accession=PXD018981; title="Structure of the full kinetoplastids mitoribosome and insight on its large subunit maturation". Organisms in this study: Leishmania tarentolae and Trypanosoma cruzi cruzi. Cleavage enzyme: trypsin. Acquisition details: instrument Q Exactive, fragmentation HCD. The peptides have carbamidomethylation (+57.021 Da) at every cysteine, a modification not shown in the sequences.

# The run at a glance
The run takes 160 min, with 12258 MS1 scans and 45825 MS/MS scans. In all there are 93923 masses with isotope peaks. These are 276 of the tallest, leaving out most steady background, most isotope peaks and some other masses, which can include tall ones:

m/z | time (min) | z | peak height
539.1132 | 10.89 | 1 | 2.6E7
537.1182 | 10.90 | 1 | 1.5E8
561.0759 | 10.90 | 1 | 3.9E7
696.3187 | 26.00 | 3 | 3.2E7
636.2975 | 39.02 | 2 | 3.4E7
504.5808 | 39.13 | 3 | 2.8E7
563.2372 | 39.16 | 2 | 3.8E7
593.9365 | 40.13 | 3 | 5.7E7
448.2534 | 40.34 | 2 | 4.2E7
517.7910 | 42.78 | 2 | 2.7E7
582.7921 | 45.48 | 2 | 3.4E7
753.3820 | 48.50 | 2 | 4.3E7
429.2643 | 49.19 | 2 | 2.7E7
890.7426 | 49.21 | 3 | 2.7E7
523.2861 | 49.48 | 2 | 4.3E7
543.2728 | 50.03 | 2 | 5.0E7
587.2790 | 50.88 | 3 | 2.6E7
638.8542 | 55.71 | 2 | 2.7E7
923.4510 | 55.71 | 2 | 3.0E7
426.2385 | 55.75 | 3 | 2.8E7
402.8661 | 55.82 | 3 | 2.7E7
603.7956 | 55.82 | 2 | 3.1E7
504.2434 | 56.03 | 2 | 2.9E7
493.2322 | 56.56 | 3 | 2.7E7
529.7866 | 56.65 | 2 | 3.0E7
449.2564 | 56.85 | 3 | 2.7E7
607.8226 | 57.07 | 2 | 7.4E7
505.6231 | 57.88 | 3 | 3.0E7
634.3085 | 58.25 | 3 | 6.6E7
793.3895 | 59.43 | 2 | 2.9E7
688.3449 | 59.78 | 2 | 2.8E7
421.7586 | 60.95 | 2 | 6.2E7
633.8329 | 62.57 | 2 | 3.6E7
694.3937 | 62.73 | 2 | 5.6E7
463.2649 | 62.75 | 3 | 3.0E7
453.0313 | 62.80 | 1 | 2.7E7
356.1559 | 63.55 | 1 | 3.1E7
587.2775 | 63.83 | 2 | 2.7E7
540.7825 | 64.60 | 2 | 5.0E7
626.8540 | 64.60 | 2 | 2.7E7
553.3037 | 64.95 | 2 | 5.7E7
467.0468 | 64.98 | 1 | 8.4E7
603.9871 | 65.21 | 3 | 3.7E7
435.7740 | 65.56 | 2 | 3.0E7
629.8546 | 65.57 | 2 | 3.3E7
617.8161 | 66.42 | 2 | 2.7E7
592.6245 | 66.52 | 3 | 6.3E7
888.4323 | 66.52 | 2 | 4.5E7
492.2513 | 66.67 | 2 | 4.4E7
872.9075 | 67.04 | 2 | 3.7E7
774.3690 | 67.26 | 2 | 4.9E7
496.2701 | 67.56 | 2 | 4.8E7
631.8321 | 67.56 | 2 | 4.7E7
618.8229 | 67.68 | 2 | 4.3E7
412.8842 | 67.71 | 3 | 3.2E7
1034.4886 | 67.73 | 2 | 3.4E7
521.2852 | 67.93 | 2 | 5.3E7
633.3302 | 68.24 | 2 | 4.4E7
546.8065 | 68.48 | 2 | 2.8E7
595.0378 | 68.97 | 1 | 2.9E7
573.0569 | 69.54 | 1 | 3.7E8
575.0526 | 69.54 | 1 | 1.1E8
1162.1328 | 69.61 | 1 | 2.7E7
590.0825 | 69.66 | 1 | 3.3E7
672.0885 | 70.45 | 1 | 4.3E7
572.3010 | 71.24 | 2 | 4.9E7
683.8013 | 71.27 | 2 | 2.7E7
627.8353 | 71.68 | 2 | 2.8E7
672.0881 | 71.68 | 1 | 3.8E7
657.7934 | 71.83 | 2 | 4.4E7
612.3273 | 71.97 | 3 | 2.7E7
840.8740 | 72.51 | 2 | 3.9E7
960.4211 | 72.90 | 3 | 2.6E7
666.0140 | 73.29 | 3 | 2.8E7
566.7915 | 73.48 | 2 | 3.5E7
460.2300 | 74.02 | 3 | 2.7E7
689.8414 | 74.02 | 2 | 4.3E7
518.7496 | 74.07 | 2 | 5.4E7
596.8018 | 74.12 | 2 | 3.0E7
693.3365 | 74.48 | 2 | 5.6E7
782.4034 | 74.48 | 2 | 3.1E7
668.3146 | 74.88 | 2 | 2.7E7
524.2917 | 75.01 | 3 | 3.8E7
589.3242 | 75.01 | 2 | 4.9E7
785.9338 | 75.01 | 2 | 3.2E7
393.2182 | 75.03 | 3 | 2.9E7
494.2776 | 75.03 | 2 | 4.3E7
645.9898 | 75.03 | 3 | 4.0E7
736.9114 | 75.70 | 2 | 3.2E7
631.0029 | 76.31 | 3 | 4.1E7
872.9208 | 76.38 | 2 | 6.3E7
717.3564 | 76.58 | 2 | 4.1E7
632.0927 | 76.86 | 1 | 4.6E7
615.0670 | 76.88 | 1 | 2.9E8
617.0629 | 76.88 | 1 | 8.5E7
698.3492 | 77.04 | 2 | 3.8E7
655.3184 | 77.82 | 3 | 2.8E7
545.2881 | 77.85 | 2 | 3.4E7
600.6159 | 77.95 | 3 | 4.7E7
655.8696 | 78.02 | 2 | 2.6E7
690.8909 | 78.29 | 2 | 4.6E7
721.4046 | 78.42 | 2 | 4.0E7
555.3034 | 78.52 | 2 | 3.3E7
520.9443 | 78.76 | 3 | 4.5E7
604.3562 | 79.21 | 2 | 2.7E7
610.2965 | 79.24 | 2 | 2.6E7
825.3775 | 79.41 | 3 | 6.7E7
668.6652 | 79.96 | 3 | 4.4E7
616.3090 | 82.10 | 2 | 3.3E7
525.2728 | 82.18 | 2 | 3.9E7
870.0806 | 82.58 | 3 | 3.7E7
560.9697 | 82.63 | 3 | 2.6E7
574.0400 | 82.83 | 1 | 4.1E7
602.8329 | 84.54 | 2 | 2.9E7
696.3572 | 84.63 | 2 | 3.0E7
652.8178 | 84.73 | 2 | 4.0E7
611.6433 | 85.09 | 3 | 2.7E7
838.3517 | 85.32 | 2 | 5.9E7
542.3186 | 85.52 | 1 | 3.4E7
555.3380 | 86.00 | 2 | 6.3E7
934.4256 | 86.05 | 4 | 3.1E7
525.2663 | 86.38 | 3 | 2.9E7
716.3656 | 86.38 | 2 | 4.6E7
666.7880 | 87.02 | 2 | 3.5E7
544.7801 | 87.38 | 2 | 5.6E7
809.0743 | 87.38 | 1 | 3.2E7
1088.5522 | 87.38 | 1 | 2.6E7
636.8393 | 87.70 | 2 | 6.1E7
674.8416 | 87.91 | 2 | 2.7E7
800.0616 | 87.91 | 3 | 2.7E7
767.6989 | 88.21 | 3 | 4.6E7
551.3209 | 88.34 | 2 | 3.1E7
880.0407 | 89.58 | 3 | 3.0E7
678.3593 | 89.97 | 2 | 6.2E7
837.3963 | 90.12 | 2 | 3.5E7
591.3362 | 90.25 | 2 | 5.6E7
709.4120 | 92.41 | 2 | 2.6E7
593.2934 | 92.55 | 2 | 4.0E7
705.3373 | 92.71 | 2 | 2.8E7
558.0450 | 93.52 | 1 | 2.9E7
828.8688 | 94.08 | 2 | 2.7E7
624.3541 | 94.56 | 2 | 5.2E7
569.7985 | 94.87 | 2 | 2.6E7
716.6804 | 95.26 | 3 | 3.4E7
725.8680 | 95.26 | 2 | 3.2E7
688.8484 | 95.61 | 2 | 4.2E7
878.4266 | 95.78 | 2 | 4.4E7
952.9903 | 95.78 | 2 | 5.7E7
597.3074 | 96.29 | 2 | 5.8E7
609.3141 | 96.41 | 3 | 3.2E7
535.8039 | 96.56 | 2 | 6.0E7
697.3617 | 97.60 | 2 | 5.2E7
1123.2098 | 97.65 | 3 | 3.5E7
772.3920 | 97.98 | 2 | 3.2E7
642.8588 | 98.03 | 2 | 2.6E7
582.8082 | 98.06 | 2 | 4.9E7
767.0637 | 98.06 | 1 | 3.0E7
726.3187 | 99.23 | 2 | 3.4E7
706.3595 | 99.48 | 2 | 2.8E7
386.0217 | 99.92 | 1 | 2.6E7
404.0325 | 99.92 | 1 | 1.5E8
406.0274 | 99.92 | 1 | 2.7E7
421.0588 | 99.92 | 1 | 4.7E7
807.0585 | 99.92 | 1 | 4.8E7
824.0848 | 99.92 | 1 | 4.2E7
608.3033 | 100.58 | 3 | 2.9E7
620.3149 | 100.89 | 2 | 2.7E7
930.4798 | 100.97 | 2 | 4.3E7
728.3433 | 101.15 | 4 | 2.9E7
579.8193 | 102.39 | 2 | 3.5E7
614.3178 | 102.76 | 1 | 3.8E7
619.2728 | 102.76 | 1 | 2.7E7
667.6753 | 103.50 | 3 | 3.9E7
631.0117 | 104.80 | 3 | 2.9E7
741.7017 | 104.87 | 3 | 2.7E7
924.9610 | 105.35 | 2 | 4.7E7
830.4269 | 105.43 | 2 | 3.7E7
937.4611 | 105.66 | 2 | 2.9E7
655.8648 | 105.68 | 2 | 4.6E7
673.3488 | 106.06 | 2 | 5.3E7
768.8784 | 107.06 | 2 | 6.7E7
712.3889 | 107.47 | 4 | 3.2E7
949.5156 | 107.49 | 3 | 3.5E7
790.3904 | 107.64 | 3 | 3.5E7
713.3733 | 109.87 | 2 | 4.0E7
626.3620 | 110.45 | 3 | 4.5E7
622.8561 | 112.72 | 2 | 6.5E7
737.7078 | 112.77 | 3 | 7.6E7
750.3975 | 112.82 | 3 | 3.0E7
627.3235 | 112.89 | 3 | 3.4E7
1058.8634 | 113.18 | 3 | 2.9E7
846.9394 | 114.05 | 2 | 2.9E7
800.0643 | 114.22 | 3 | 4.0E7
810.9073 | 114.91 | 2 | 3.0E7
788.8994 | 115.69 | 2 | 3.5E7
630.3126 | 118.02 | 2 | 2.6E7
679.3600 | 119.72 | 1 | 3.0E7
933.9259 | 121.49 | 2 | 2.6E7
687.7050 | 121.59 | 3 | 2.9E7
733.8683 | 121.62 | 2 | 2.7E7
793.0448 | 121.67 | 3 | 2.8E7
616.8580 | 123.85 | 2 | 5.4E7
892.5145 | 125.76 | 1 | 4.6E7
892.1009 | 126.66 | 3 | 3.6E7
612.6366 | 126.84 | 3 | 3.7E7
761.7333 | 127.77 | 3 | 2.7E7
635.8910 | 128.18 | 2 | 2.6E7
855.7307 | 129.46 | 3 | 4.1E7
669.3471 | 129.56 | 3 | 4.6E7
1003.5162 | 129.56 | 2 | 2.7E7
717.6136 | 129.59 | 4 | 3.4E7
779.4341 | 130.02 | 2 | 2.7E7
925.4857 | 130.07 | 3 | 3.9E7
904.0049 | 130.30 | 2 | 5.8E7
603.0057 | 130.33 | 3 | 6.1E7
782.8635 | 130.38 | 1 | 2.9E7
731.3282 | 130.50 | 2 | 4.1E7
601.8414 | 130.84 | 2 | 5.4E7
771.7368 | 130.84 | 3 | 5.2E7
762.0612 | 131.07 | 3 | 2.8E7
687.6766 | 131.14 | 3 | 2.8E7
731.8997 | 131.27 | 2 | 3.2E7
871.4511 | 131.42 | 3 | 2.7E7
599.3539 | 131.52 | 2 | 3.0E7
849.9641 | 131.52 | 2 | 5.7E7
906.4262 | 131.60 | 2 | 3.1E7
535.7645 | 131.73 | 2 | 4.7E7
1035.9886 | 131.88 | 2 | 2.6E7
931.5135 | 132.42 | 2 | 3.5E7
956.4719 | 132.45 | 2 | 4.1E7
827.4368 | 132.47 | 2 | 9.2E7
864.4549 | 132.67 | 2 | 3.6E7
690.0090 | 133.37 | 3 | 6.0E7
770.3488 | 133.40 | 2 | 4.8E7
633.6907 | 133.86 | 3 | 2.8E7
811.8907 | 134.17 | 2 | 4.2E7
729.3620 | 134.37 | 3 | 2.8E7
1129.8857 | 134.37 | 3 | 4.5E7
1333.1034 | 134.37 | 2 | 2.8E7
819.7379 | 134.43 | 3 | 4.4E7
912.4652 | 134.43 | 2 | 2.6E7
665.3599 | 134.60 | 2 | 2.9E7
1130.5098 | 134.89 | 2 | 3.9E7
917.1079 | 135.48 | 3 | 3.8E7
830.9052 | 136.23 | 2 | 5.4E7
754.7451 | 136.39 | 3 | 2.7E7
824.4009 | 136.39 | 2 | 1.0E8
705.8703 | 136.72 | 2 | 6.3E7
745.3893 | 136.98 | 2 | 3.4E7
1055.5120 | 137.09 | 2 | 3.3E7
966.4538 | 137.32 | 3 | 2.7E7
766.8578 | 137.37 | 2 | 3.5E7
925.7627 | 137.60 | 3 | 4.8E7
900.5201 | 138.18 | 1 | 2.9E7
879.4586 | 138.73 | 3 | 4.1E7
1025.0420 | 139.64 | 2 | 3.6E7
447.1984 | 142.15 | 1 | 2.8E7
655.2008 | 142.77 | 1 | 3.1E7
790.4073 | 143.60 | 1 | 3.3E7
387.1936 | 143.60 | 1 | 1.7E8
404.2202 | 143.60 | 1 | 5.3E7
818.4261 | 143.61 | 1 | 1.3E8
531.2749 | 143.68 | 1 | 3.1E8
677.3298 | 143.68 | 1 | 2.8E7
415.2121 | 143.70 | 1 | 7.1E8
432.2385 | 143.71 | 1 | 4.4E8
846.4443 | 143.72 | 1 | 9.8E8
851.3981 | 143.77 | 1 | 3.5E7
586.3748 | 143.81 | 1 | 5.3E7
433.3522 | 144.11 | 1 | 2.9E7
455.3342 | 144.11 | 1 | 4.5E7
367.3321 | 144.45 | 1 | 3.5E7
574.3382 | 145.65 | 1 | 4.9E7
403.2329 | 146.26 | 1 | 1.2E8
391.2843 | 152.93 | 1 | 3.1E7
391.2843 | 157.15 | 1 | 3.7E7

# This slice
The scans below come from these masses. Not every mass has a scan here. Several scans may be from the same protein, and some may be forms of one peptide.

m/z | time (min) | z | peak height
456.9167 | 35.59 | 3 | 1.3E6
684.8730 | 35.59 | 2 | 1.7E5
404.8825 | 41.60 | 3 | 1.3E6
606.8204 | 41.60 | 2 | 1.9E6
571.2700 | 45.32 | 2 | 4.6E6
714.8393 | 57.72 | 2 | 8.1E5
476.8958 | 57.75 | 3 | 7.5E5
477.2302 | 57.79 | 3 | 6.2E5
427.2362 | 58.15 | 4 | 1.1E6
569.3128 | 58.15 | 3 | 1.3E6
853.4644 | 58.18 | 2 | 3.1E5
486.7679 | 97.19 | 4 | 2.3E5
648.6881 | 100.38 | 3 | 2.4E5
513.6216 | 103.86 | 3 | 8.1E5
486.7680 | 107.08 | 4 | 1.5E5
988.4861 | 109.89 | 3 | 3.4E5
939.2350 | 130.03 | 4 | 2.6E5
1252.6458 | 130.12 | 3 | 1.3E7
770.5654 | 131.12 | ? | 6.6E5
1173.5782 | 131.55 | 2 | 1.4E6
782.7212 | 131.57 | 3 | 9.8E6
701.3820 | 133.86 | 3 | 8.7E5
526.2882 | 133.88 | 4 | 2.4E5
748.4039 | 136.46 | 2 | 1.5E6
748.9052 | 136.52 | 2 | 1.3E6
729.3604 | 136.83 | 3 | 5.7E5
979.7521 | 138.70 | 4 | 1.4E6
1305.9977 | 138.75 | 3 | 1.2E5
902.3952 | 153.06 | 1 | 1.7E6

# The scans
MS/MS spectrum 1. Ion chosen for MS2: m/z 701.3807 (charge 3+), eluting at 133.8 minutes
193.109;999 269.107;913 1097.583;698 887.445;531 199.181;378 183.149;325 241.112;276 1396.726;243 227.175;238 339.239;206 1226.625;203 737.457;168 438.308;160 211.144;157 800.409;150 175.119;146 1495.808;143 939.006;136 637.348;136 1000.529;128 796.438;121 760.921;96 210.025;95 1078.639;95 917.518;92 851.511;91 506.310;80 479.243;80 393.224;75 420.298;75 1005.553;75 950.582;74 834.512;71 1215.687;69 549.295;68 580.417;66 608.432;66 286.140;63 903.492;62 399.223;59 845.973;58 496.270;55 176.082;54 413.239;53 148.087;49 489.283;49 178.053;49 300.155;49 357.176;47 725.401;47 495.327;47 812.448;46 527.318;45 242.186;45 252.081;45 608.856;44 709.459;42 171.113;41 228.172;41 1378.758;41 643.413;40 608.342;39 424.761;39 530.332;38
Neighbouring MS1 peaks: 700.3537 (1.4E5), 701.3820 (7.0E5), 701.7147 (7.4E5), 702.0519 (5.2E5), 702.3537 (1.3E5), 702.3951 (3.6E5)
Fragment assignments:
ion	m/z
y1 +R	175.119
y3 +FA	393.224
y4 +I	506.310
y5 +M	637.348
y6 +Y	800.409
y7 +S	887.445
y8 +I	1000.529
y9 +P	1097.583
y9²⁺	549.295
y10 +E	1226.625
y12 +GI	1396.726
y13 +V	1495.808
y14²⁺ +K	812.448
y16²⁺ +PL	917.518
b2 +HM	269.107
b4 +PL	479.243
b9	1005.553
b11 +PI	1215.687
y4-NH3	489.283
a2	241.112
int. GI	171.113
int. PL-CO	183.149
int. PL	211.144
int. KV	228.172
int. LK	242.186
int. GIE	300.155
int. PLK	339.239
int. VGIE	399.223
int. PLKV	438.308
int. PLKVG	495.327
Top hit: HMPLKVGIEPISYMIFAR - confident, 99%
Probable co-eluting peptide: LLADVAAAYHQVHAILLER (3+), giving b2 227.175, b4 413.239, y4 530.332, y5 643.413, y7 851.511, y8 950.582, y9 1078.639, y11 1378.758

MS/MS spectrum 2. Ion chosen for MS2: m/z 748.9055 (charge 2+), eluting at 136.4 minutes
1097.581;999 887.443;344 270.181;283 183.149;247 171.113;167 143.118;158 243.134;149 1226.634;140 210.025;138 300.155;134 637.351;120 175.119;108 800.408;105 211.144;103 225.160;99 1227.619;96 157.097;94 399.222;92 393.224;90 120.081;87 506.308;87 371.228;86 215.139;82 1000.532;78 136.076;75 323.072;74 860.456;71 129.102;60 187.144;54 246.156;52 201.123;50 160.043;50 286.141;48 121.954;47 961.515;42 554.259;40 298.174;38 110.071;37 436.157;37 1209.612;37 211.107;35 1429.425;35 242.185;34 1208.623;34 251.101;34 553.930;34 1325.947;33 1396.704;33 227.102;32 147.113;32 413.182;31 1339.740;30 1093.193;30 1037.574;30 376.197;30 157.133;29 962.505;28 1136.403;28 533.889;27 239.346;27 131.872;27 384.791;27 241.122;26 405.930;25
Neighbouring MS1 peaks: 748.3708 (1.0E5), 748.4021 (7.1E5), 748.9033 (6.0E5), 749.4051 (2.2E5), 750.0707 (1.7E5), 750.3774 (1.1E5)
Fragment assignments:
ion	m/z
y1 +R	175.119
y2 +A	246.156
y3 +F	393.224
y4 +I	506.308
y5 +M	637.351
y6 +Y	800.408
y7 +S	887.443
y8 +I	1000.532
y9 +P	1097.581
y10 +E	1226.634
b2 +VG	157.097
b3 +I	270.181
b4 +E	399.222
y3-NH3	376.197
y10-H2O	1208.623
a2	129.102
a3	242.185
a4	371.228
int. GI-CO	143.118
int. GI	171.113
int. PI-CO	183.149
int. IS	201.123
int. PI	211.144
int. IE-CO	215.139
int. EP	227.102
int. IE	243.134
int. SY	251.101
int. PIS	298.174
int. GIE	300.155
imm F	120.081
imm Y	136.076
Top hit: VGIEPISYMIFAR with an M+1 precursor - confident, 99%

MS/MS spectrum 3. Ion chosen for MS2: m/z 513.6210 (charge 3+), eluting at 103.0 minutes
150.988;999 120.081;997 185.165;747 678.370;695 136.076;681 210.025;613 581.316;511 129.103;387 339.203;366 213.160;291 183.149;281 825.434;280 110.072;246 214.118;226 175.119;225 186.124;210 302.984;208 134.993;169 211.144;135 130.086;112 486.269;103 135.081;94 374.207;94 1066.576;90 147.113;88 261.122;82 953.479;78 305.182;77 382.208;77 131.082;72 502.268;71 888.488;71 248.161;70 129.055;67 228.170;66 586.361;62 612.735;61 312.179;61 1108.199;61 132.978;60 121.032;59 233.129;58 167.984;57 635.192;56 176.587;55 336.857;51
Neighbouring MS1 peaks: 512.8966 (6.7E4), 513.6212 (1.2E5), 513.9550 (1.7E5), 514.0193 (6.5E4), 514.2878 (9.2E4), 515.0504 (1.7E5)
Fragment assignments:
ion	m/z
y1 +R	175.119
y2 +H	312.179
y5 +PAT	581.316
y6 +P	678.370
y7 +F	825.434
y9 +LQ	1066.576
b2 +LV	213.160
b5 +YPL	586.361
a2	185.165
int. PL-CO	183.149
int. PL	211.144
int. YP-CO	233.129
int. YP	261.122
int. PLQ	339.203
int. YPL	374.207
int. PLQF	486.269
int. YPLQ	502.268
imm H	110.072
imm F	120.081
imm Y	136.076
Top hit: LVYPLQFPPATHR - confident, 99%

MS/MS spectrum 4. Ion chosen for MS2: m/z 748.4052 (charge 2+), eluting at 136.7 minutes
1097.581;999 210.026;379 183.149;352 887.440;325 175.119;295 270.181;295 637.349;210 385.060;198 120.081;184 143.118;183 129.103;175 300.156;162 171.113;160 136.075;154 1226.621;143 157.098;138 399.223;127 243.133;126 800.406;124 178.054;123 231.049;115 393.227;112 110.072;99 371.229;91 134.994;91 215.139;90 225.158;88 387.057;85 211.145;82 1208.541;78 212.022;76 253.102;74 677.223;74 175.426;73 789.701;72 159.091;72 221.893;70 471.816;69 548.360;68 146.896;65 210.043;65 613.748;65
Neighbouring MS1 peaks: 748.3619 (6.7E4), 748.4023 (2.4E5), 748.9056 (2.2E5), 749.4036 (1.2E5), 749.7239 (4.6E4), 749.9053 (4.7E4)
Relative to scan 1, the neutral mass is about 606.32 Da lighter. Shared peaks include that scan's y1, y3, y5, y6, y7, y9 and y10. Moved by the same mass: that scan's b9 to 399.223 (b4 here).
Fragment assignments:
ion	m/z
y1 +R	175.119
y3 +FA	393.227
y5 +MI	637.349
y6 +Y	800.406
y7 +S	887.440
y9 +PI	1097.581
y10 +E	1226.621
b2 +VG	157.098
b3 +I	270.181
b4 +E	399.223
a2	129.103
a4	371.229
int. GI-CO	143.118
int. GI	171.113
int. PI-CO	183.149
int. PI	211.145
int. IE-CO	215.139
int. IE	243.133
int. GIE	300.156
imm F	120.081
imm Y	136.075
Top hit: VGIEPISYMIFAR - confident, 99%

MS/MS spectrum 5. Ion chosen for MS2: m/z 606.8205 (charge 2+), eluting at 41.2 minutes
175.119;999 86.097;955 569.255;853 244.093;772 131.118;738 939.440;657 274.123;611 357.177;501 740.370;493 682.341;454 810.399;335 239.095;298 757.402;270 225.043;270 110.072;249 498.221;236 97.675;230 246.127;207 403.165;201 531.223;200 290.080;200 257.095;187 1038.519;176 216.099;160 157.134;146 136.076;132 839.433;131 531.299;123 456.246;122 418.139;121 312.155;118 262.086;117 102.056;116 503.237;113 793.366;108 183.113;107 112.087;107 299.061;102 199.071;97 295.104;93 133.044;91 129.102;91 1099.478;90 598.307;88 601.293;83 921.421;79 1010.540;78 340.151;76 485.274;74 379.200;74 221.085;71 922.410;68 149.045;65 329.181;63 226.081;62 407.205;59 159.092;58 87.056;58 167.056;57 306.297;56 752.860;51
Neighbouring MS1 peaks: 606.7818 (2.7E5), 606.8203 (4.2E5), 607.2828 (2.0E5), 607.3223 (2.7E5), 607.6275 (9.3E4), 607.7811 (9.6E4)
Fragment assignments:
ion	m/z
y1 +R	175.119
y4 +RAE	531.299
y6 +PE	757.402
y6²⁺	379.200
y8²⁺ +LV	485.274
b2 +NE	244.093
b3 +L	357.177
b4 +V	456.246
b6 +PE	682.341
b9 +RAE	1038.519
y6-NH3	740.370
y7-NH3	839.433
b2-H2O	226.081
b3-NH3	340.151
a1	87.056
a2	216.099
a3	329.181
precursor-NH3²⁺	598.307
imm L/I	86.097
imm E	102.056
imm R-NH3	112.087
Top hit: NELVPERAER - confident, 99%

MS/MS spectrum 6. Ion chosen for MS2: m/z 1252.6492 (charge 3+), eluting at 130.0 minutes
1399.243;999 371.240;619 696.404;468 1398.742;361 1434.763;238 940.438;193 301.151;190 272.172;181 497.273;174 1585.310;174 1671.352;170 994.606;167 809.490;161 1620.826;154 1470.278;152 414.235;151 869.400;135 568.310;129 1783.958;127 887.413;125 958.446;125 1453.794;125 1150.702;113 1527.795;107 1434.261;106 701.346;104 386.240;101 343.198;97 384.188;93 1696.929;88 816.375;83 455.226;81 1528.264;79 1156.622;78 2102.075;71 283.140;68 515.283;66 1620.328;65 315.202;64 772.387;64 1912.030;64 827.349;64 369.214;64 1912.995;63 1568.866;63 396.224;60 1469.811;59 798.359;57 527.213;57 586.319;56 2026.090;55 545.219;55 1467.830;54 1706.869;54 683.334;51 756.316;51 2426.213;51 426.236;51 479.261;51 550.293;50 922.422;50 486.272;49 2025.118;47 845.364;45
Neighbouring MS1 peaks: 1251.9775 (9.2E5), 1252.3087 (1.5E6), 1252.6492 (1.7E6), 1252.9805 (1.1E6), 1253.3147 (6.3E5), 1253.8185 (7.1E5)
Fragment assignments:
ion	m/z
y2 +PR	272.172
y3 +V	371.240
y4 +D	486.272
y6 +PL	696.404
y7 +L	809.490
y9 +GK	994.606
y11 +GV	1150.702
y14 +STE	1467.830
y15 +T	1568.866
y17 +GA	1696.929
y18 +S	1783.958
y19 +Q(deam)	1912.995
y20 +L	2026.090
y28²⁺	1399.243
y29²⁺ +A	1434.763
y30²⁺ +A	1470.278
y31²⁺ +D	1527.795
y32²⁺ +D	1585.310
y33²⁺ +A	1620.826
y34²⁺ +T	1671.352
y35²⁺ +A	1706.869
b4	343.198
b5 +A	414.235
b6 +T	515.283
b7 +A	586.319
b8 +D	701.346
b9 +D	816.375
b10 +A	887.413
b11 +A	958.446
b5-H2O	396.224
b6-H2O	497.273
b7-H2O	568.310
b8-H2O	683.334
b9-H2O	798.359
b10-H2O	869.400
b11-H2O	940.438
a4	315.202
a5	386.240
int. TQA-H2O	283.140
int. TQA	301.151
Top hit: LTGAATADDAAPSSTVTQALQ(deam)SGATSTEGVGKLPLDVPR with an M+1 precursor - likely, 70%; else LTGAATADDAAPSSTVTQ(deam)ALQSGATSTEGVGKLPLDVPR with an M+1 precursor - unlikely, 20%

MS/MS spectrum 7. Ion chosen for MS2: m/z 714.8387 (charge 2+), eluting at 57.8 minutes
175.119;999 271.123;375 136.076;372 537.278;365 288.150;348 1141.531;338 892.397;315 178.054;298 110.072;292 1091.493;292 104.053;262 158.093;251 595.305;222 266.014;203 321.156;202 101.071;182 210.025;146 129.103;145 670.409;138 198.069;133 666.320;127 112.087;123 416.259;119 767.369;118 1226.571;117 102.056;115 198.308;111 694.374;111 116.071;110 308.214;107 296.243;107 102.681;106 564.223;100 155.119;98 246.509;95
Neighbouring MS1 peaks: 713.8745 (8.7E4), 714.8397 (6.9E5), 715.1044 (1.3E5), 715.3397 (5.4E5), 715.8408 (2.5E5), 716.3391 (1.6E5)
Fragment assignments:
ion	m/z
y1 +R	175.119
y4 +AQY	537.278
y5 +E	666.320
y6 +T	767.369
y9 +LCT	1141.531
b2 +MR	288.150
b7	892.397
b9 +AQ	1091.493
y1-NH3	158.093
y2-NH3	321.156
b2-NH3	271.123
imm Q	101.071
imm E	102.056
imm M	104.053
imm R-NH3	112.087
imm Y	136.076
Top hit: MRLCTTEAQYR - confident, 99%

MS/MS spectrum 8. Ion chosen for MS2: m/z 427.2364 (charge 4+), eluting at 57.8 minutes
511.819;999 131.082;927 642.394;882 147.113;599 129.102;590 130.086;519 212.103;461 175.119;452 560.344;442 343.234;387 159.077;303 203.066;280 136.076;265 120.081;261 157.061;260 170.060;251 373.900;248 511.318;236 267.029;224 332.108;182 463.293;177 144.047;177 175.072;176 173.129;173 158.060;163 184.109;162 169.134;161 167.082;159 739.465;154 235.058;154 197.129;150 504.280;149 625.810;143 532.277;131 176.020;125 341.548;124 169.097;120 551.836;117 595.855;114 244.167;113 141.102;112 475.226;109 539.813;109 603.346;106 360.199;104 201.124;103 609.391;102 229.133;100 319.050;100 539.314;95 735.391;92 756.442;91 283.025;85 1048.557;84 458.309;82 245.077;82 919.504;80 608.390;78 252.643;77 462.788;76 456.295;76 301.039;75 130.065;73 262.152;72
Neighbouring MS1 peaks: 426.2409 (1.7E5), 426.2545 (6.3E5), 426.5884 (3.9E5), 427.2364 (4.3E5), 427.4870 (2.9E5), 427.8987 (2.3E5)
Fragment assignments:
ion	m/z
y1 +K	147.113
y3 +PV	343.234
y10²⁺	539.314
y11²⁺ +L	595.855
b2 +LS	201.124
y1-H2O	129.102
y1-NH3	130.086
a2	173.129
y10²⁺ isotope	539.813
Top hit: LSDEALHRPSTGVPVK - probable, 90%

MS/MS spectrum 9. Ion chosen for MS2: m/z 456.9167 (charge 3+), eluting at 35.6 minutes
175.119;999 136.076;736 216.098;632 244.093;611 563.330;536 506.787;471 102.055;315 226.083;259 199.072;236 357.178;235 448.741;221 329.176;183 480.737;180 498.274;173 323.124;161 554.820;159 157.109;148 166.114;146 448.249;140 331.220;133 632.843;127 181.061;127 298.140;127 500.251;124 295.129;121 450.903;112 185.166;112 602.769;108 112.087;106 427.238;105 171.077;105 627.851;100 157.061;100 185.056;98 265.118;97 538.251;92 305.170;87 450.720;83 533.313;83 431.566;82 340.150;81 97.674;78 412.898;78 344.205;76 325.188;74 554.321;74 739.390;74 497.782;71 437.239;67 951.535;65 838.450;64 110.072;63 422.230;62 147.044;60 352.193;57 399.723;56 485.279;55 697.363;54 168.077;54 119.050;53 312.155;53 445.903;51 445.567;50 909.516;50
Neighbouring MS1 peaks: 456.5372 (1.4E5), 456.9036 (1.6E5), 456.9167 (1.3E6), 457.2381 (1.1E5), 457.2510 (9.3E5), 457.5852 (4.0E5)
Against scan 5, this peptide measures about 156.10 Da heavier. Recurring here: scan 5's b2, b3 and y1. Shifted by that mass, divided by the ion's charge: scan 5's b6 to 838.450 (b7 here), y8²⁺ to 563.330 (y9²⁺ here).
Fragment assignments:
ion	m/z
y1 +R	175.119
y2 +R	331.220
y2²⁺	166.114
y5²⁺ +RAE	344.205
y8²⁺ +VPE	506.787
y9²⁺ +L	563.330
y10²⁺ +E	627.851
b2 +NE	244.093
b3 +L	357.178
b7	838.450
y1-H2O	157.109
y6-H2O²⁺	399.723
y7-H2O²⁺	448.249
y7-NH3²⁺	448.741
y8-H2O²⁺	497.782
y8-NH3²⁺	498.274
y9-H2O²⁺	554.321
y9-NH3²⁺	554.820
b2-H2O	226.083
b3-NH3	340.150
a2	216.098
int. PERAER	739.390
imm E	102.055
imm R-NH3	112.087
Top hit: NELVPERAERR - confident, 99%

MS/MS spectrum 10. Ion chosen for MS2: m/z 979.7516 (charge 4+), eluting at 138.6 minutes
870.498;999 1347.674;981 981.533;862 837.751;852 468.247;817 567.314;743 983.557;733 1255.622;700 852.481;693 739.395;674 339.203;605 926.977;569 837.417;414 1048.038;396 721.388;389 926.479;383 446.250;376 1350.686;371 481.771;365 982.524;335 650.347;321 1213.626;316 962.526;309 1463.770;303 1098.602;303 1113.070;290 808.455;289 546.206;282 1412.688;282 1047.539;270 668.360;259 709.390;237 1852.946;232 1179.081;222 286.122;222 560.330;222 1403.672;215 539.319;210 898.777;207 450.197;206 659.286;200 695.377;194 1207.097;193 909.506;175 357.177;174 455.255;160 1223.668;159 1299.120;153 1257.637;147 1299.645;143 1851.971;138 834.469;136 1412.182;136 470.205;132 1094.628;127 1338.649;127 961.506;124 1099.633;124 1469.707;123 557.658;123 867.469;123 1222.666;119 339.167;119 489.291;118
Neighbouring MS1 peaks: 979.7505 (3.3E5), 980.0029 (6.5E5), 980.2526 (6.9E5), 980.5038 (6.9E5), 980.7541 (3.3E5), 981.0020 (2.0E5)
Fragment assignments:
ion	m/z
y3 +WKR	489.291
y4 +A	560.330
y7 +PNV	870.498
y9 +DI	1098.602
y10 +D	1213.626
y11 +H	1350.686
y12 +L	1463.770
y16	1851.971
y16²⁺	926.479
y18²⁺ +EI	1047.539
y19²⁺ +M	1113.070
y21²⁺ +GM	1207.097
y22²⁺ +P	1255.622
y22³⁺	837.417
y23²⁺ +S	1299.120
y24²⁺ +P	1347.674
y24³⁺	898.777
y25²⁺ +E	1412.182
b3 +LQP	339.203
b6 +LQE	709.390
b7 +V	808.455
b8 +T	909.506
b11 +AIE	1222.666
y24-H2O²⁺	1338.649
y25-NH3²⁺	1403.672
b9-H2O	962.526
int. PGM	286.122
int. PSPG	339.167
int. QEV	357.177
int. PLQE	468.247
int. PSPGM	470.205
int. PGMME	546.206
int. PLQEV	567.314
int. PGMMEI	659.286
int. PLQEVT	668.360
y22³⁺ isotope	837.751
y16²⁺ isotope	926.977
y18²⁺ isotope	1048.038
b11 isotope	1223.668
y25²⁺ isotope	1412.688
Top hit: LQPLQEVTAIEPSPGMMEIGTMVLHDDIPNVAWKR - confident, 99%

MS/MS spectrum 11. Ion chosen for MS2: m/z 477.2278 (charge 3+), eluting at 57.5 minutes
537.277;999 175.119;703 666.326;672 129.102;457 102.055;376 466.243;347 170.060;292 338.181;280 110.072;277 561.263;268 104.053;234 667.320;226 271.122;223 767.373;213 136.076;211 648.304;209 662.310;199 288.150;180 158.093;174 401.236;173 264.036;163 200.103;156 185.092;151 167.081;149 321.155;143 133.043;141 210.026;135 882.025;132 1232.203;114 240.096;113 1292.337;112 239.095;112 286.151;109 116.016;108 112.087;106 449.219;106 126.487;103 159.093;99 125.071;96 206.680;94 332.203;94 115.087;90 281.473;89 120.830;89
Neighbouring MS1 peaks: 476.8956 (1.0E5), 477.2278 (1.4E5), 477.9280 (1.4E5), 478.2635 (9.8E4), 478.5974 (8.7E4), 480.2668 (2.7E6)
Fragment assignments:
ion	m/z
y1 +R	175.119
y2 +Y	338.181
y3 +Q	466.243
y4 +A	537.277
y5 +E	666.326
y6 +T	767.373
b2 +MR	288.150
b3 +L	401.236
b4 +C	561.263
b5 +T	662.310
y1-NH3	158.093
y2-NH3	321.155
y3-NH3	449.219
y5-H2O	648.304
b2-NH3	271.122
int. AQ	200.103
imm E	102.055
imm M	104.053
imm R-NH3	112.087
imm C(cam)	133.043
imm Y	136.076
Top hit: MRLCTTEAQYR with an M+1 precursor - probable, 90%

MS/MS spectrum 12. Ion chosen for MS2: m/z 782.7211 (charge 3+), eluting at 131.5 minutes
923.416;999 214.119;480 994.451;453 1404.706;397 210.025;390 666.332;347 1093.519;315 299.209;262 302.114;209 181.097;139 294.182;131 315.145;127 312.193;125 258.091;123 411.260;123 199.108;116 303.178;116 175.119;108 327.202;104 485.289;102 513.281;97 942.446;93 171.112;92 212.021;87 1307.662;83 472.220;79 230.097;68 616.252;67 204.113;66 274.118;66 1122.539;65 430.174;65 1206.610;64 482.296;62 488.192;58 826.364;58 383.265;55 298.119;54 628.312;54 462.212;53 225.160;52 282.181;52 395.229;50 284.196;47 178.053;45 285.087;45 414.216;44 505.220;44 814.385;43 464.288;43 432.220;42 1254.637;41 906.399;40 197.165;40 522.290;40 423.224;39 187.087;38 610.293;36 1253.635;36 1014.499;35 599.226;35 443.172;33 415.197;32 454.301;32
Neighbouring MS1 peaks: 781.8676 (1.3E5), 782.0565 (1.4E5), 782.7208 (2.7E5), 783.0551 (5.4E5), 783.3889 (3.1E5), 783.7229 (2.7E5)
Fragment assignments:
ion	m/z
y1 +R	175.119
y2 +Q	303.178
y3 +E	432.220
y5 +PH	666.332
y6 +C	826.364
y7 +P	923.416
y7²⁺	462.212
y8 +A	994.451
y9 +V	1093.519
y10 +I	1206.610
y11 +T	1307.662
y12 +P	1404.706
b3 +GVG	214.119
b4 +L	327.202
b5 +W	513.281
b6 +D	628.312
b7 +W	814.385
b8 +Q	942.446
b11 +PTI	1253.635
y3-H2O	414.216
y3-NH3	415.197
y7-NH3	906.399
b6-H2O	610.293
b10-H2O	1122.539
a4	299.209
a5	485.289
int. GL	171.112
int. PT-H2O	181.097
int. PT	199.108
int. PC-CO	230.097
int. PC	258.091
int. WD-CO	274.118
int. IVA	284.196
int. PTI-H2O	294.182
int. WD	302.114
int. PTI	312.193
int. WQ	315.145
int. PTIV	411.260
int. DWQ	430.174
int. GLWD	472.220
int. PTIVA	482.296
int. WDW	488.192
int. WDWQ	616.252
b11 isotope	1254.637
Top hit: GVGLWDWQPTIVAPCPHEQR - confident, 99%

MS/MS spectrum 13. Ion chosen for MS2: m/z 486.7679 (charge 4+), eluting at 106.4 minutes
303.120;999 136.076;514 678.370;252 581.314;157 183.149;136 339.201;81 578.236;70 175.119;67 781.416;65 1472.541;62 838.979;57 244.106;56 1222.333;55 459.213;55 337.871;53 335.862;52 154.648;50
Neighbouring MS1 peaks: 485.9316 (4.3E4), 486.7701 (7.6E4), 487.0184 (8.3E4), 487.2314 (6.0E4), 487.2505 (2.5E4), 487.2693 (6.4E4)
Compared with scan 3, the neutral mass is about 405.20 Da heavier. The peaks in common include scan 3's y1, y5 and y6.
Fragment assignments:
ion	m/z
y1 +R	175.119
y5	581.314
y6 +P	678.370
b6	781.416
int. PLQ	339.201
imm Y	136.076
Top hit: YNKLVYPLQFPPATHR - probable, 90%

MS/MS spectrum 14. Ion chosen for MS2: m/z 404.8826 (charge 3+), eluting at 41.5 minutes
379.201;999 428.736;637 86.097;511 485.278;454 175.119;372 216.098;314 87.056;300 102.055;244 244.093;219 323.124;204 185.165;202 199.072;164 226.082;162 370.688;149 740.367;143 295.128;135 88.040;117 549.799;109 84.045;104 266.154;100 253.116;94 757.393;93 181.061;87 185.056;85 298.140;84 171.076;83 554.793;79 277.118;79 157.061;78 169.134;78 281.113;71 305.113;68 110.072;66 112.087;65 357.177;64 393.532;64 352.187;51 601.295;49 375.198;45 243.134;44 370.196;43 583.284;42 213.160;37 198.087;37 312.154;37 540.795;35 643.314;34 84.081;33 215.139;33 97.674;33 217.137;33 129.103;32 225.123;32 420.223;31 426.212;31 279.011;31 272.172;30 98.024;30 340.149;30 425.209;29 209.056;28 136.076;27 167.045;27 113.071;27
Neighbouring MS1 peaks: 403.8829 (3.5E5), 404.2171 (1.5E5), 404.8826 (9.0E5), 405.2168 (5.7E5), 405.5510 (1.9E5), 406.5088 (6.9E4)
Same neutral mass as scan 5, in a different charge state and at about the same time. The peaks in common include that scan's b2, b3, y1, y6, y6²⁺ and y8²⁺.
Fragment assignments:
ion	m/z
y1 +R	175.119
y3 +AE	375.198
y4²⁺ +R	266.154
y6 +PE	757.393
y6²⁺	379.201
y7²⁺ +V	428.736
y8²⁺ +L	485.278
y9²⁺ +E	549.799
b2 +NE	244.093
b3 +L	357.177
y5-NH3	643.314
y6-NH3	740.367
y6-H2O²⁺	370.196
y6-NH3²⁺	370.688
y7-NH3²⁺	420.223
y9-H2O²⁺	540.795
b2-H2O	226.082
b3-NH3	340.149
a1	87.056
a2	216.098
int. LV-CO	185.165
int. LV	213.160
int. EL-CO	215.139
int. EL-H2O	225.123
int. EL	243.134
int. PERAE	583.284
imm E-H2O	84.045
imm L/I	86.097
imm E	102.055
imm R-NH3	112.087
Top hit: NELVPERAER - confident, 99%

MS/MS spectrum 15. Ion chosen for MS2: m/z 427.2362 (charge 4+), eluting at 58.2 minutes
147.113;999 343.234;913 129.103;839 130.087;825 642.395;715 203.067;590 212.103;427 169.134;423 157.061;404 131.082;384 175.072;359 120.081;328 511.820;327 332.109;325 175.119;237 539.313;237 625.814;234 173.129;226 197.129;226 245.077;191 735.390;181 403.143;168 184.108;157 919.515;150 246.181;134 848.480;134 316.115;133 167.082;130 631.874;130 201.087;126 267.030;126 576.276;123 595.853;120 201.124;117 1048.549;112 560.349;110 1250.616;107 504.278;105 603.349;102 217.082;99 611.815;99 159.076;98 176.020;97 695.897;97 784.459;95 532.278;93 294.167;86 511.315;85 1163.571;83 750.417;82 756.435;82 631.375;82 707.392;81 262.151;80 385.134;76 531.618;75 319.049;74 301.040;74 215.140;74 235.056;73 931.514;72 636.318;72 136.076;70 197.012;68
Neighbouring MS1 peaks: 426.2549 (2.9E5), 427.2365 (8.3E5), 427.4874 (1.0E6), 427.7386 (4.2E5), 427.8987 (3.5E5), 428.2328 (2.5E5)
The same precursor as scan 8 and at about the same time. Shared peaks include scan 8's b2, y1, y3, y10²⁺ and y11²⁺.
Fragment assignments:
ion	m/z
y1 +K	147.113
y2 +V	246.181
y3 +P	343.234
y8	784.459
y10²⁺ +HR	539.313
y11²⁺ +L	595.853
y12²⁺ +A	631.375
y13²⁺ +E	695.897
y15³⁺ +SD	531.618
b2 +LS	201.124
y1-H2O	129.103
y1-NH3	130.087
a2	173.129
int. DEA	316.115
int. SDE	332.109
int. SDEA	403.143
Top hit: LSDEALHRPSTGVPVK - confident, 99%
Probable co-eluting peptide: RHTHFVLESR (3+), giving y1 175.119, y2 262.151, b2 294.167, y4 504.278, b4 532.278, y5 603.349, y6 750.417

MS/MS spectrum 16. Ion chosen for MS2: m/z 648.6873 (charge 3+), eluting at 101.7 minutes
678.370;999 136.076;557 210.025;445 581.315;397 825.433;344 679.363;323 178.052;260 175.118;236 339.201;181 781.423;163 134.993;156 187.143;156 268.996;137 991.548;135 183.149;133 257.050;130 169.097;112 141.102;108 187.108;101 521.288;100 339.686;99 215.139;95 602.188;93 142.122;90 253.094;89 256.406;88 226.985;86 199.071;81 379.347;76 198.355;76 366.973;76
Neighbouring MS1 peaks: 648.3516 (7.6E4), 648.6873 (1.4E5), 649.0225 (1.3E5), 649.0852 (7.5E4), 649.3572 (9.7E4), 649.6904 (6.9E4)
Same neutral mass as scan 13, in a different charge state, but 5 min earlier. Recurring here: that scan's b6, y1, y5 and y6.
Fragment assignments:
ion	m/z
y1 +R	175.118
y5	581.315
y6 +P	678.370
y6²⁺	339.686
y7 +F	825.433
b6	781.423
b8 +PL	991.548
int. PA-CO	141.102
int. PA	169.097
int. PLQ	339.201
imm Y	136.076
Top hit: YNKLVYPLQFPPATHR - probable, 90%

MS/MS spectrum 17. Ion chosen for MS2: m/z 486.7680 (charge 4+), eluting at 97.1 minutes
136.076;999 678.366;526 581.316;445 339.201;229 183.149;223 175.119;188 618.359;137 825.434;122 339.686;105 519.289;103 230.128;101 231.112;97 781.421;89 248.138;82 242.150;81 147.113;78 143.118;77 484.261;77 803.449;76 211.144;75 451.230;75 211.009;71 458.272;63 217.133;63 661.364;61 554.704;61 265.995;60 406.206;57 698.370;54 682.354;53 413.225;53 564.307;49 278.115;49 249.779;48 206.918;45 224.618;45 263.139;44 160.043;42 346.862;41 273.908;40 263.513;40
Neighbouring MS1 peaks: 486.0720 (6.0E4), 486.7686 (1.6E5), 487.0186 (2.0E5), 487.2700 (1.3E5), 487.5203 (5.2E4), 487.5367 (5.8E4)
Same precursor as scan 13, but 9 min earlier. Recurring here: that scan's b6, y1, y5 and y6.
Fragment assignments:
ion	m/z
y1 +R	175.119
y3 +TH	413.225
y4 +A	484.261
y5 +P	581.316
y6 +P	678.366
y6²⁺	339.686
y7 +F	825.434
b2 +YN	278.115
b3 +K	406.206
b4 +L	519.289
b5 +V	618.359
b6 +Y	781.421
int. PL-CO	183.149
int. PL	211.144
int. LQ	242.150
int. VY	263.139
int. PLQ	339.201
imm Y	136.076
Top hit: YNKLVYPLQFPPATHR - confident, 99%

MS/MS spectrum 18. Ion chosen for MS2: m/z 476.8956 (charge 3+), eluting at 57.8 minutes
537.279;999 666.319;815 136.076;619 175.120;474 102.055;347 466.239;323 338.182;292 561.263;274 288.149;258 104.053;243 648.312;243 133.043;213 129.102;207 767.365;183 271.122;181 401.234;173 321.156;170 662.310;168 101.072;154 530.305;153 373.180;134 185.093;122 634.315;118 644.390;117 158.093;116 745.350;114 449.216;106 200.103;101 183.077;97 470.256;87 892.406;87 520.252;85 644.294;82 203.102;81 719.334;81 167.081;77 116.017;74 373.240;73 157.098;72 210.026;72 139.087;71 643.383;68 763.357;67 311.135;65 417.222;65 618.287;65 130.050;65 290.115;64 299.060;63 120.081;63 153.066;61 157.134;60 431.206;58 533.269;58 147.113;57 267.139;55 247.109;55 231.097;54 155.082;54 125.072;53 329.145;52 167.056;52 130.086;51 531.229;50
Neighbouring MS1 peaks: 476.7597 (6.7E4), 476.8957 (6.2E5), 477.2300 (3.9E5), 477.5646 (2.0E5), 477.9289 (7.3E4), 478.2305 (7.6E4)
Same neutral mass as scan 7, at another charge and at about the same time. Recurring here: scan 7's b2, b7, y1, y4, y5 and y6.
Fragment assignments:
ion	m/z
y1 +R	175.120
y2 +Y	338.182
y3 +Q	466.239
y4 +A	537.279
y5 +E	666.319
y6 +T	767.365
b2 +MR	288.149
b3 +L	401.234
b4 +C	561.263
b5 +T	662.310
b6 +T	763.357
b7 +E	892.406
y1-NH3	158.093
y2-NH3	321.156
y3-NH3	449.216
y4-NH3	520.252
y5-H2O	648.312
b2-NH3	271.122
b5-H2O	644.294
b6-H2O	745.350
b6-H2O²⁺	373.180
a3	373.240
a4	533.269
a5	634.315
int. TT-H2O	185.093
int. AQ	200.103
int. TT	203.102
int. TE	231.097
int. EAQ-H2O	311.135
int. EAQ	329.145
imm Q	101.072
imm E	102.055
imm M	104.053
imm C(cam)	133.043
imm Y	136.076
Top hit: MRLCTTEAQYR - confident, 99%

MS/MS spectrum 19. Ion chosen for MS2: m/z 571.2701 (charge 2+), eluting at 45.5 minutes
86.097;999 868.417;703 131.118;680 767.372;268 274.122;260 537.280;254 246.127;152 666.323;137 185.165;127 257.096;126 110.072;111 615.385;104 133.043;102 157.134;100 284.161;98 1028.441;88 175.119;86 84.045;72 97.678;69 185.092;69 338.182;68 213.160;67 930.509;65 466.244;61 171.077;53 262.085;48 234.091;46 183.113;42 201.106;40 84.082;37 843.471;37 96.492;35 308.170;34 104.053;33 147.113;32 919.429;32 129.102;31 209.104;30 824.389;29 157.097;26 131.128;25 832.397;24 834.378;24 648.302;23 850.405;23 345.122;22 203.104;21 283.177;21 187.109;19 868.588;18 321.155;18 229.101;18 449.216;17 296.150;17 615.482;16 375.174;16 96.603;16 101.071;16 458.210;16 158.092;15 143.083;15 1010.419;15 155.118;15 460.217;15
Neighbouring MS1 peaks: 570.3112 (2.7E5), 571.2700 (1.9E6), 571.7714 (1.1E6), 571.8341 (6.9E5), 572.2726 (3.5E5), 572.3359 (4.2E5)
Against scan 7, the neutral mass is about 287.14 Da lighter. Recurring here: scan 7's y1, y4, y5 and y6.
Fragment assignments:
ion	m/z
y1 +R	175.119
y2 +Y	338.182
y3 +Q	466.244
y4 +A	537.280
y5 +E	666.323
y6 +T	767.372
y7 +T	868.417
y8 +C	1028.441
b2 +LC	274.122
b3 +T	375.174
y1-NH3	158.092
y2-NH3	321.155
y3-NH3	449.216
y7-H2O	850.405
b4-H2O	458.210
a2	246.127
int. TT-H2O	185.092
int. TT	203.104
int. CT-CO	234.091
int. CT	262.085
imm E-H2O	84.045
imm L/I	86.097
imm Q	101.071
imm C(cam)	133.043
Top hit: LCTTEAQYR - confident, 99%

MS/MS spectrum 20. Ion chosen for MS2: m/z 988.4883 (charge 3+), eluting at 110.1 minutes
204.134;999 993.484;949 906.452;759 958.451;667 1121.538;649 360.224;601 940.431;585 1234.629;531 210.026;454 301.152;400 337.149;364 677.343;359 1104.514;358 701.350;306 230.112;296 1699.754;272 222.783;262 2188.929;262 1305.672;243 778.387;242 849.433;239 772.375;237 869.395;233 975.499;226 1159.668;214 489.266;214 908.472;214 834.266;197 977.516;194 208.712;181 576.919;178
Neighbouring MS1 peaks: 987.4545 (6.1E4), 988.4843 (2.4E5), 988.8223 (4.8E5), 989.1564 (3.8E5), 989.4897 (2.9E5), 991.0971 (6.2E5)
Fragment assignments:
ion	m/z
y2 +GK	204.134
y4 +GV	360.224
y5 +E	489.266
y7 +ST	677.343
y8 +T	778.387
y9 +A	849.433
y10 +G	906.452
y11 +S	993.484
y12 +Q	1121.538
y13 +L	1234.629
y14 +A	1305.672
b8	701.350
b11 +DAA	958.451
y12-NH3	1104.514
b10-H2O	869.395
b11-H2O	940.431
int. TQ	230.112
int. TQA	301.152
Top hit: LTGAATADDAAPSSTVTQALQSGATSTEGVGK - probable, 90%

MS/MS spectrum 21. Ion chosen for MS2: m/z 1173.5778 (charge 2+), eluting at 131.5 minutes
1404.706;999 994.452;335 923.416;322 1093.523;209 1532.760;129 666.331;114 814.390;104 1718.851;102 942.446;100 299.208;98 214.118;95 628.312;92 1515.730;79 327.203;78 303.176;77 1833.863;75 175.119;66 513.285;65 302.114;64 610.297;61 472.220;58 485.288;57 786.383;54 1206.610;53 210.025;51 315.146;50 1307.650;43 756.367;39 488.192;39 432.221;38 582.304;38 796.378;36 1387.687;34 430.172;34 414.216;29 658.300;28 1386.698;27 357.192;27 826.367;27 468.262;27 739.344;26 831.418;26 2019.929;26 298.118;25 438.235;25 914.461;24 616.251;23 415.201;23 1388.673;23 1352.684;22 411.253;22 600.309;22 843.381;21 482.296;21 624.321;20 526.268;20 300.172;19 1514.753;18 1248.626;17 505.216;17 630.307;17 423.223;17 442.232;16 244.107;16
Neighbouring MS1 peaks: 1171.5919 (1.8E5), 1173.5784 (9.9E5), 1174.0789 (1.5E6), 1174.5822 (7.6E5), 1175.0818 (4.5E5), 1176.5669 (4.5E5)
The same neutral mass as scan 12, in a different charge state and at about the same time. Shared peaks include that scan's y5, y6, y7, y8, y9, y10, y11 and y12.
Fragment assignments:
ion	m/z
y1 +R	175.119
y2 +Q	303.176
y3 +E	432.221
y5 +PH	666.331
y6 +C	826.367
y7 +P	923.416
y8 +A	994.452
y9 +V	1093.523
y10 +I	1206.610
y11 +T	1307.650
y12 +P	1404.706
y13 +Q	1532.760
y14 +W	1718.851
y15 +D	1833.863
y16 +W	2019.929
b3 +GVG	214.118
b4 +L	327.203
b5 +W	513.285
b6 +D	628.312
b7 +W	814.390
b8 +Q	942.446
b12	1352.684
y3-H2O	414.216
y12-H2O	1386.698
y12-NH3	1387.687
y13-H2O	1514.753
y13-NH3	1515.730
b6-H2O	610.297
b7-H2O	796.378
a4	299.208
a5	485.288
int. LW	300.172
int. WD	302.114
int. WQ	315.146
int. GLW	357.192
int. LWD	415.201
int. DWQ	430.172
int. GLWD	472.220
int. PTIVA	482.296
int. WDW	488.192
int. WDWQ	616.251
Top hit: GVGLWDWQPTIVAPCPHEQR - confident, 99%

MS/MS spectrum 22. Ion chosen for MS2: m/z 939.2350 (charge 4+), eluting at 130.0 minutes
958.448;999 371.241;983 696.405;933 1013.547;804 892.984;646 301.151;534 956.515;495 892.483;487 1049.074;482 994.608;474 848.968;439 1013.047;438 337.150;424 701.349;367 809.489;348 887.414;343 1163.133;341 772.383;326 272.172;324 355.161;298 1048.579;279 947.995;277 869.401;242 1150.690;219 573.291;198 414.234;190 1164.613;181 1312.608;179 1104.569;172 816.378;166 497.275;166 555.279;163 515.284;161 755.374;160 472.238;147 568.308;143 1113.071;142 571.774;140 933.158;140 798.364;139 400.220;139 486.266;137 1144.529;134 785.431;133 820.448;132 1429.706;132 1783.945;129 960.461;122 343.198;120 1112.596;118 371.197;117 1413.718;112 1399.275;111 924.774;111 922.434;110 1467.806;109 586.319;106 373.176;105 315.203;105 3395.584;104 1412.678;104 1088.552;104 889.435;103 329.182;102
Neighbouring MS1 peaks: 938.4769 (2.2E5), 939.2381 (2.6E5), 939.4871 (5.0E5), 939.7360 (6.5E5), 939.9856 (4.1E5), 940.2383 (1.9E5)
Relative to scan 20, the neutral mass is about 790.47 Da heavier. Recurring here: scan 20's b8 and b11. Moved by the same mass: scan 20's y2 to 994.608 (y9 here), y4 to 1150.690 (y11 here), y7 to 1467.806 (y14 here), y11 to 1783.945 (y18 here).
Fragment assignments:
ion	m/z
y2 +PR	272.172
y3 +V	371.241
y4 +D	486.266
y6 +PL	696.405
y7 +L	809.489
y9 +GK	994.608
y11 +GV	1150.690
y14 +STE	1467.806
y16²⁺ +AT	820.448
y17²⁺ +G	848.968
y18 +S	1783.945
y18²⁺	892.483
y19²⁺ +Q	956.515
y20²⁺ +L	1013.047
y21²⁺ +A	1048.579
y22²⁺ +Q	1112.596
y23²⁺ +T	1163.133
b4	343.198
b5 +A	414.234
b6 +T	515.284
b7 +A	586.319
b8 +D	701.349
b9 +D	816.378
b10 +A	887.414
b11 +A	958.448
b16	1429.706
y19-NH3²⁺	947.995
b6-H2O	497.275
b7-H2O	568.308
b9-H2O	798.364
b10-H2O	869.401
b15-H2O	1312.608
a4	315.203
int. TQA	301.151
int. VTQ	329.182
int. DAAP	355.161
int. VTQA	400.220
int. PSSTV	472.238
int. PSSTVT	573.291
y18²⁺ isotope	892.984
y20²⁺ isotope	1013.547
y21²⁺ isotope	1049.074
Top hit: LTGAATADDAAPSSTVTQALQSGATSTEGVGKLPLDVPR - confident, 99%

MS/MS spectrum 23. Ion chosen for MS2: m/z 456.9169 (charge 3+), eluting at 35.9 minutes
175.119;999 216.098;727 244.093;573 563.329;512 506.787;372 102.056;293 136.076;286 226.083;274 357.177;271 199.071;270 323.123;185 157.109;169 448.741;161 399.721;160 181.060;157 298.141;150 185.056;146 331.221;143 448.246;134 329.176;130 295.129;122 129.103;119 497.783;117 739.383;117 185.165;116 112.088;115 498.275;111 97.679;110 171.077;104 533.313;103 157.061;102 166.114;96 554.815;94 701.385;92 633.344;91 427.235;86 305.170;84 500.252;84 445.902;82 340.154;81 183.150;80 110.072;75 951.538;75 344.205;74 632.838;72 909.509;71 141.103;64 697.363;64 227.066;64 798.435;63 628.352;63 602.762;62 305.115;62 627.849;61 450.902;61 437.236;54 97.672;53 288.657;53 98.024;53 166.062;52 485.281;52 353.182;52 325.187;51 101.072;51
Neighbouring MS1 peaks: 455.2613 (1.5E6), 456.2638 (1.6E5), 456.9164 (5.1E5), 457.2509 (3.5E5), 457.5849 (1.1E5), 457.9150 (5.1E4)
Same precursor as scan 9 and at about the same time. Recurring here: that scan's b3, y1, y2, y2²⁺, y5²⁺, y8²⁺, y9²⁺ and y10²⁺.
Fragment assignments:
ion	m/z
y1 +R	175.119
y2 +R	331.221
y2²⁺	166.114
y5²⁺ +RAE	344.205
y8²⁺ +VPE	506.787
y9²⁺ +L	563.329
y10²⁺ +E	627.849
b2 +NE	244.093
b3 +L	357.177
y1-H2O	157.109
y6-H2O	798.435
y6-H2O²⁺	399.721
y7-H2O²⁺	448.246
y7-NH3²⁺	448.741
y8-H2O²⁺	497.783
y8-NH3²⁺	498.275
y9-NH3²⁺	554.815
b2-H2O	226.083
b2-NH3	227.066
b3-NH3	340.154
a2	216.098
int. PERAER	739.383
imm E	102.056
imm R-NH3	112.088
y10²⁺ isotope	628.352
Top hit: NELVPERAERR - confident, 99%

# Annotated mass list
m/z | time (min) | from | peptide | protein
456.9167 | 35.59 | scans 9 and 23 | NELVPERAERR | Mitochondrial small ribosomal subunit Rsm22 (A0A640KIN5)
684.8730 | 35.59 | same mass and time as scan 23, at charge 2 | NELVPERAERR | Mitochondrial small ribosomal subunit Rsm22 (A0A640KIN5)
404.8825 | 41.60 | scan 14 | NELVPERAER | Mitochondrial small ribosomal subunit Rsm22 (A0A640KIN5)
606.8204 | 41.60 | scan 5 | NELVPERAER | Mitochondrial small ribosomal subunit Rsm22 (A0A640KIN5)
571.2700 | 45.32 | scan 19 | LCTTEAQYR | Mitochondrial small ribosomal subunit Rsm22 (A0A640KIN5)
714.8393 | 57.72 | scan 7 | MRLCTTEAQYR | Mitochondrial small ribosomal subunit Rsm22 (A0A640KIN5)
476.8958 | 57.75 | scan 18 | MRLCTTEAQYR | Mitochondrial small ribosomal subunit Rsm22 (A0A640KIN5)
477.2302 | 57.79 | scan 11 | MRLCTTEAQYR with an M+1 precursor | Mitochondrial small ribosomal subunit Rsm22 (A0A640KIN5)
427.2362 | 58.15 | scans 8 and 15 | LSDEALHRPSTGVPVK | Mitochondrial small ribosomal subunit Rsm22 (A0A640KIN5)
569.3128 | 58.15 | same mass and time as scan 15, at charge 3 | LSDEALHRPSTGVPVK | Mitochondrial small ribosomal subunit Rsm22 (A0A640KIN5)
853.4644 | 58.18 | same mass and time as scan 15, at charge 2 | LSDEALHRPSTGVPVK | Mitochondrial small ribosomal subunit Rsm22 (A0A640KIN5)
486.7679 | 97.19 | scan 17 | YNKLVYPLQFPPATHR | Mitochondrial small ribosomal subunit Rsm22 (A0A640KIN5)
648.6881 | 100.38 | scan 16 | YNKLVYPLQFPPATHR | Mitochondrial small ribosomal subunit Rsm22 (A0A640KIN5)
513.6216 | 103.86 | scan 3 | LVYPLQFPPATHR | Mitochondrial small ribosomal subunit Rsm22 (A0A640KIN5)
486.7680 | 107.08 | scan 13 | YNKLVYPLQFPPATHR | Mitochondrial small ribosomal subunit Rsm22 (A0A640KIN5)
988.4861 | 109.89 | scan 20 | LTGAATADDAAPSSTVTQALQSGATSTEGVGK | Mitochondrial small ribosomal subunit Rsm22 (A0A640KIN5)
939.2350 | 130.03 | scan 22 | LTGAATADDAAPSSTVTQALQSGATSTEGVGKLPLDVPR | Mitochondrial small ribosomal subunit Rsm22 (A0A640KIN5)
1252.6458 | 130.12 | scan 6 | LTGAATADDAAPSSTVTQALQ(deam)SGATSTEGVGKLPLDVPR with an M+1 precursor (uncertain) | Mitochondrial small ribosomal subunit Rsm22 (A0A640KIN5)
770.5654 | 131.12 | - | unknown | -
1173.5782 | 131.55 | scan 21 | GVGLWDWQPTIVAPCPHEQR | Mitochondrial small ribosomal subunit Rsm22 (A0A640KIN5)
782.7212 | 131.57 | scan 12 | GVGLWDWQPTIVAPCPHEQR | Mitochondrial small ribosomal subunit Rsm22 (A0A640KIN5)
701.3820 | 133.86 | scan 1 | HMPLKVGIEPISYMIFAR | Mitochondrial small ribosomal subunit Rsm22 (A0A640KIN5)
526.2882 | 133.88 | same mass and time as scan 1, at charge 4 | HMPLKVGIEPISYMIFAR | Mitochondrial small ribosomal subunit Rsm22 (A0A640KIN5)
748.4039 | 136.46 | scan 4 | VGIEPISYMIFAR | Mitochondrial small ribosomal subunit Rsm22 (A0A640KIN5)
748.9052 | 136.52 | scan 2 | VGIEPISYMIFAR with an M+1 precursor | Mitochondrial small ribosomal subunit Rsm22 (A0A640KIN5)
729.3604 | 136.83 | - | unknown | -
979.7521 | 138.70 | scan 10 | LQPLQEVTAIEPSPGMMEIGTMVLHDDIPNVAWKR | Mitochondrial small ribosomal subunit Rsm22 (A0A640KIN5)
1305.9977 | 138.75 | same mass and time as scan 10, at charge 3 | LQPLQEVTAIEPSPGMMEIGTMVLHDDIPNVAWKR | Mitochondrial small ribosomal subunit Rsm22 (A0A640KIN5)
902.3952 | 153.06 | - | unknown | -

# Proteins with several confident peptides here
- Scans 1, 2, 3, 4, 5, 6, 7, 8, 9, 10, 11, 12, 13, 14, 15, 16, 17, 18, 19, 20, 21, 22 and 23: 13 peptides of Mitochondrial small ribosomal subunit Rsm22 (LtaPh_2403200, A0A640KIN5). These scans cover residues 479-513, 583-602, 617-627, 637-665, 702-756 and 765-780 of its 1040 residues.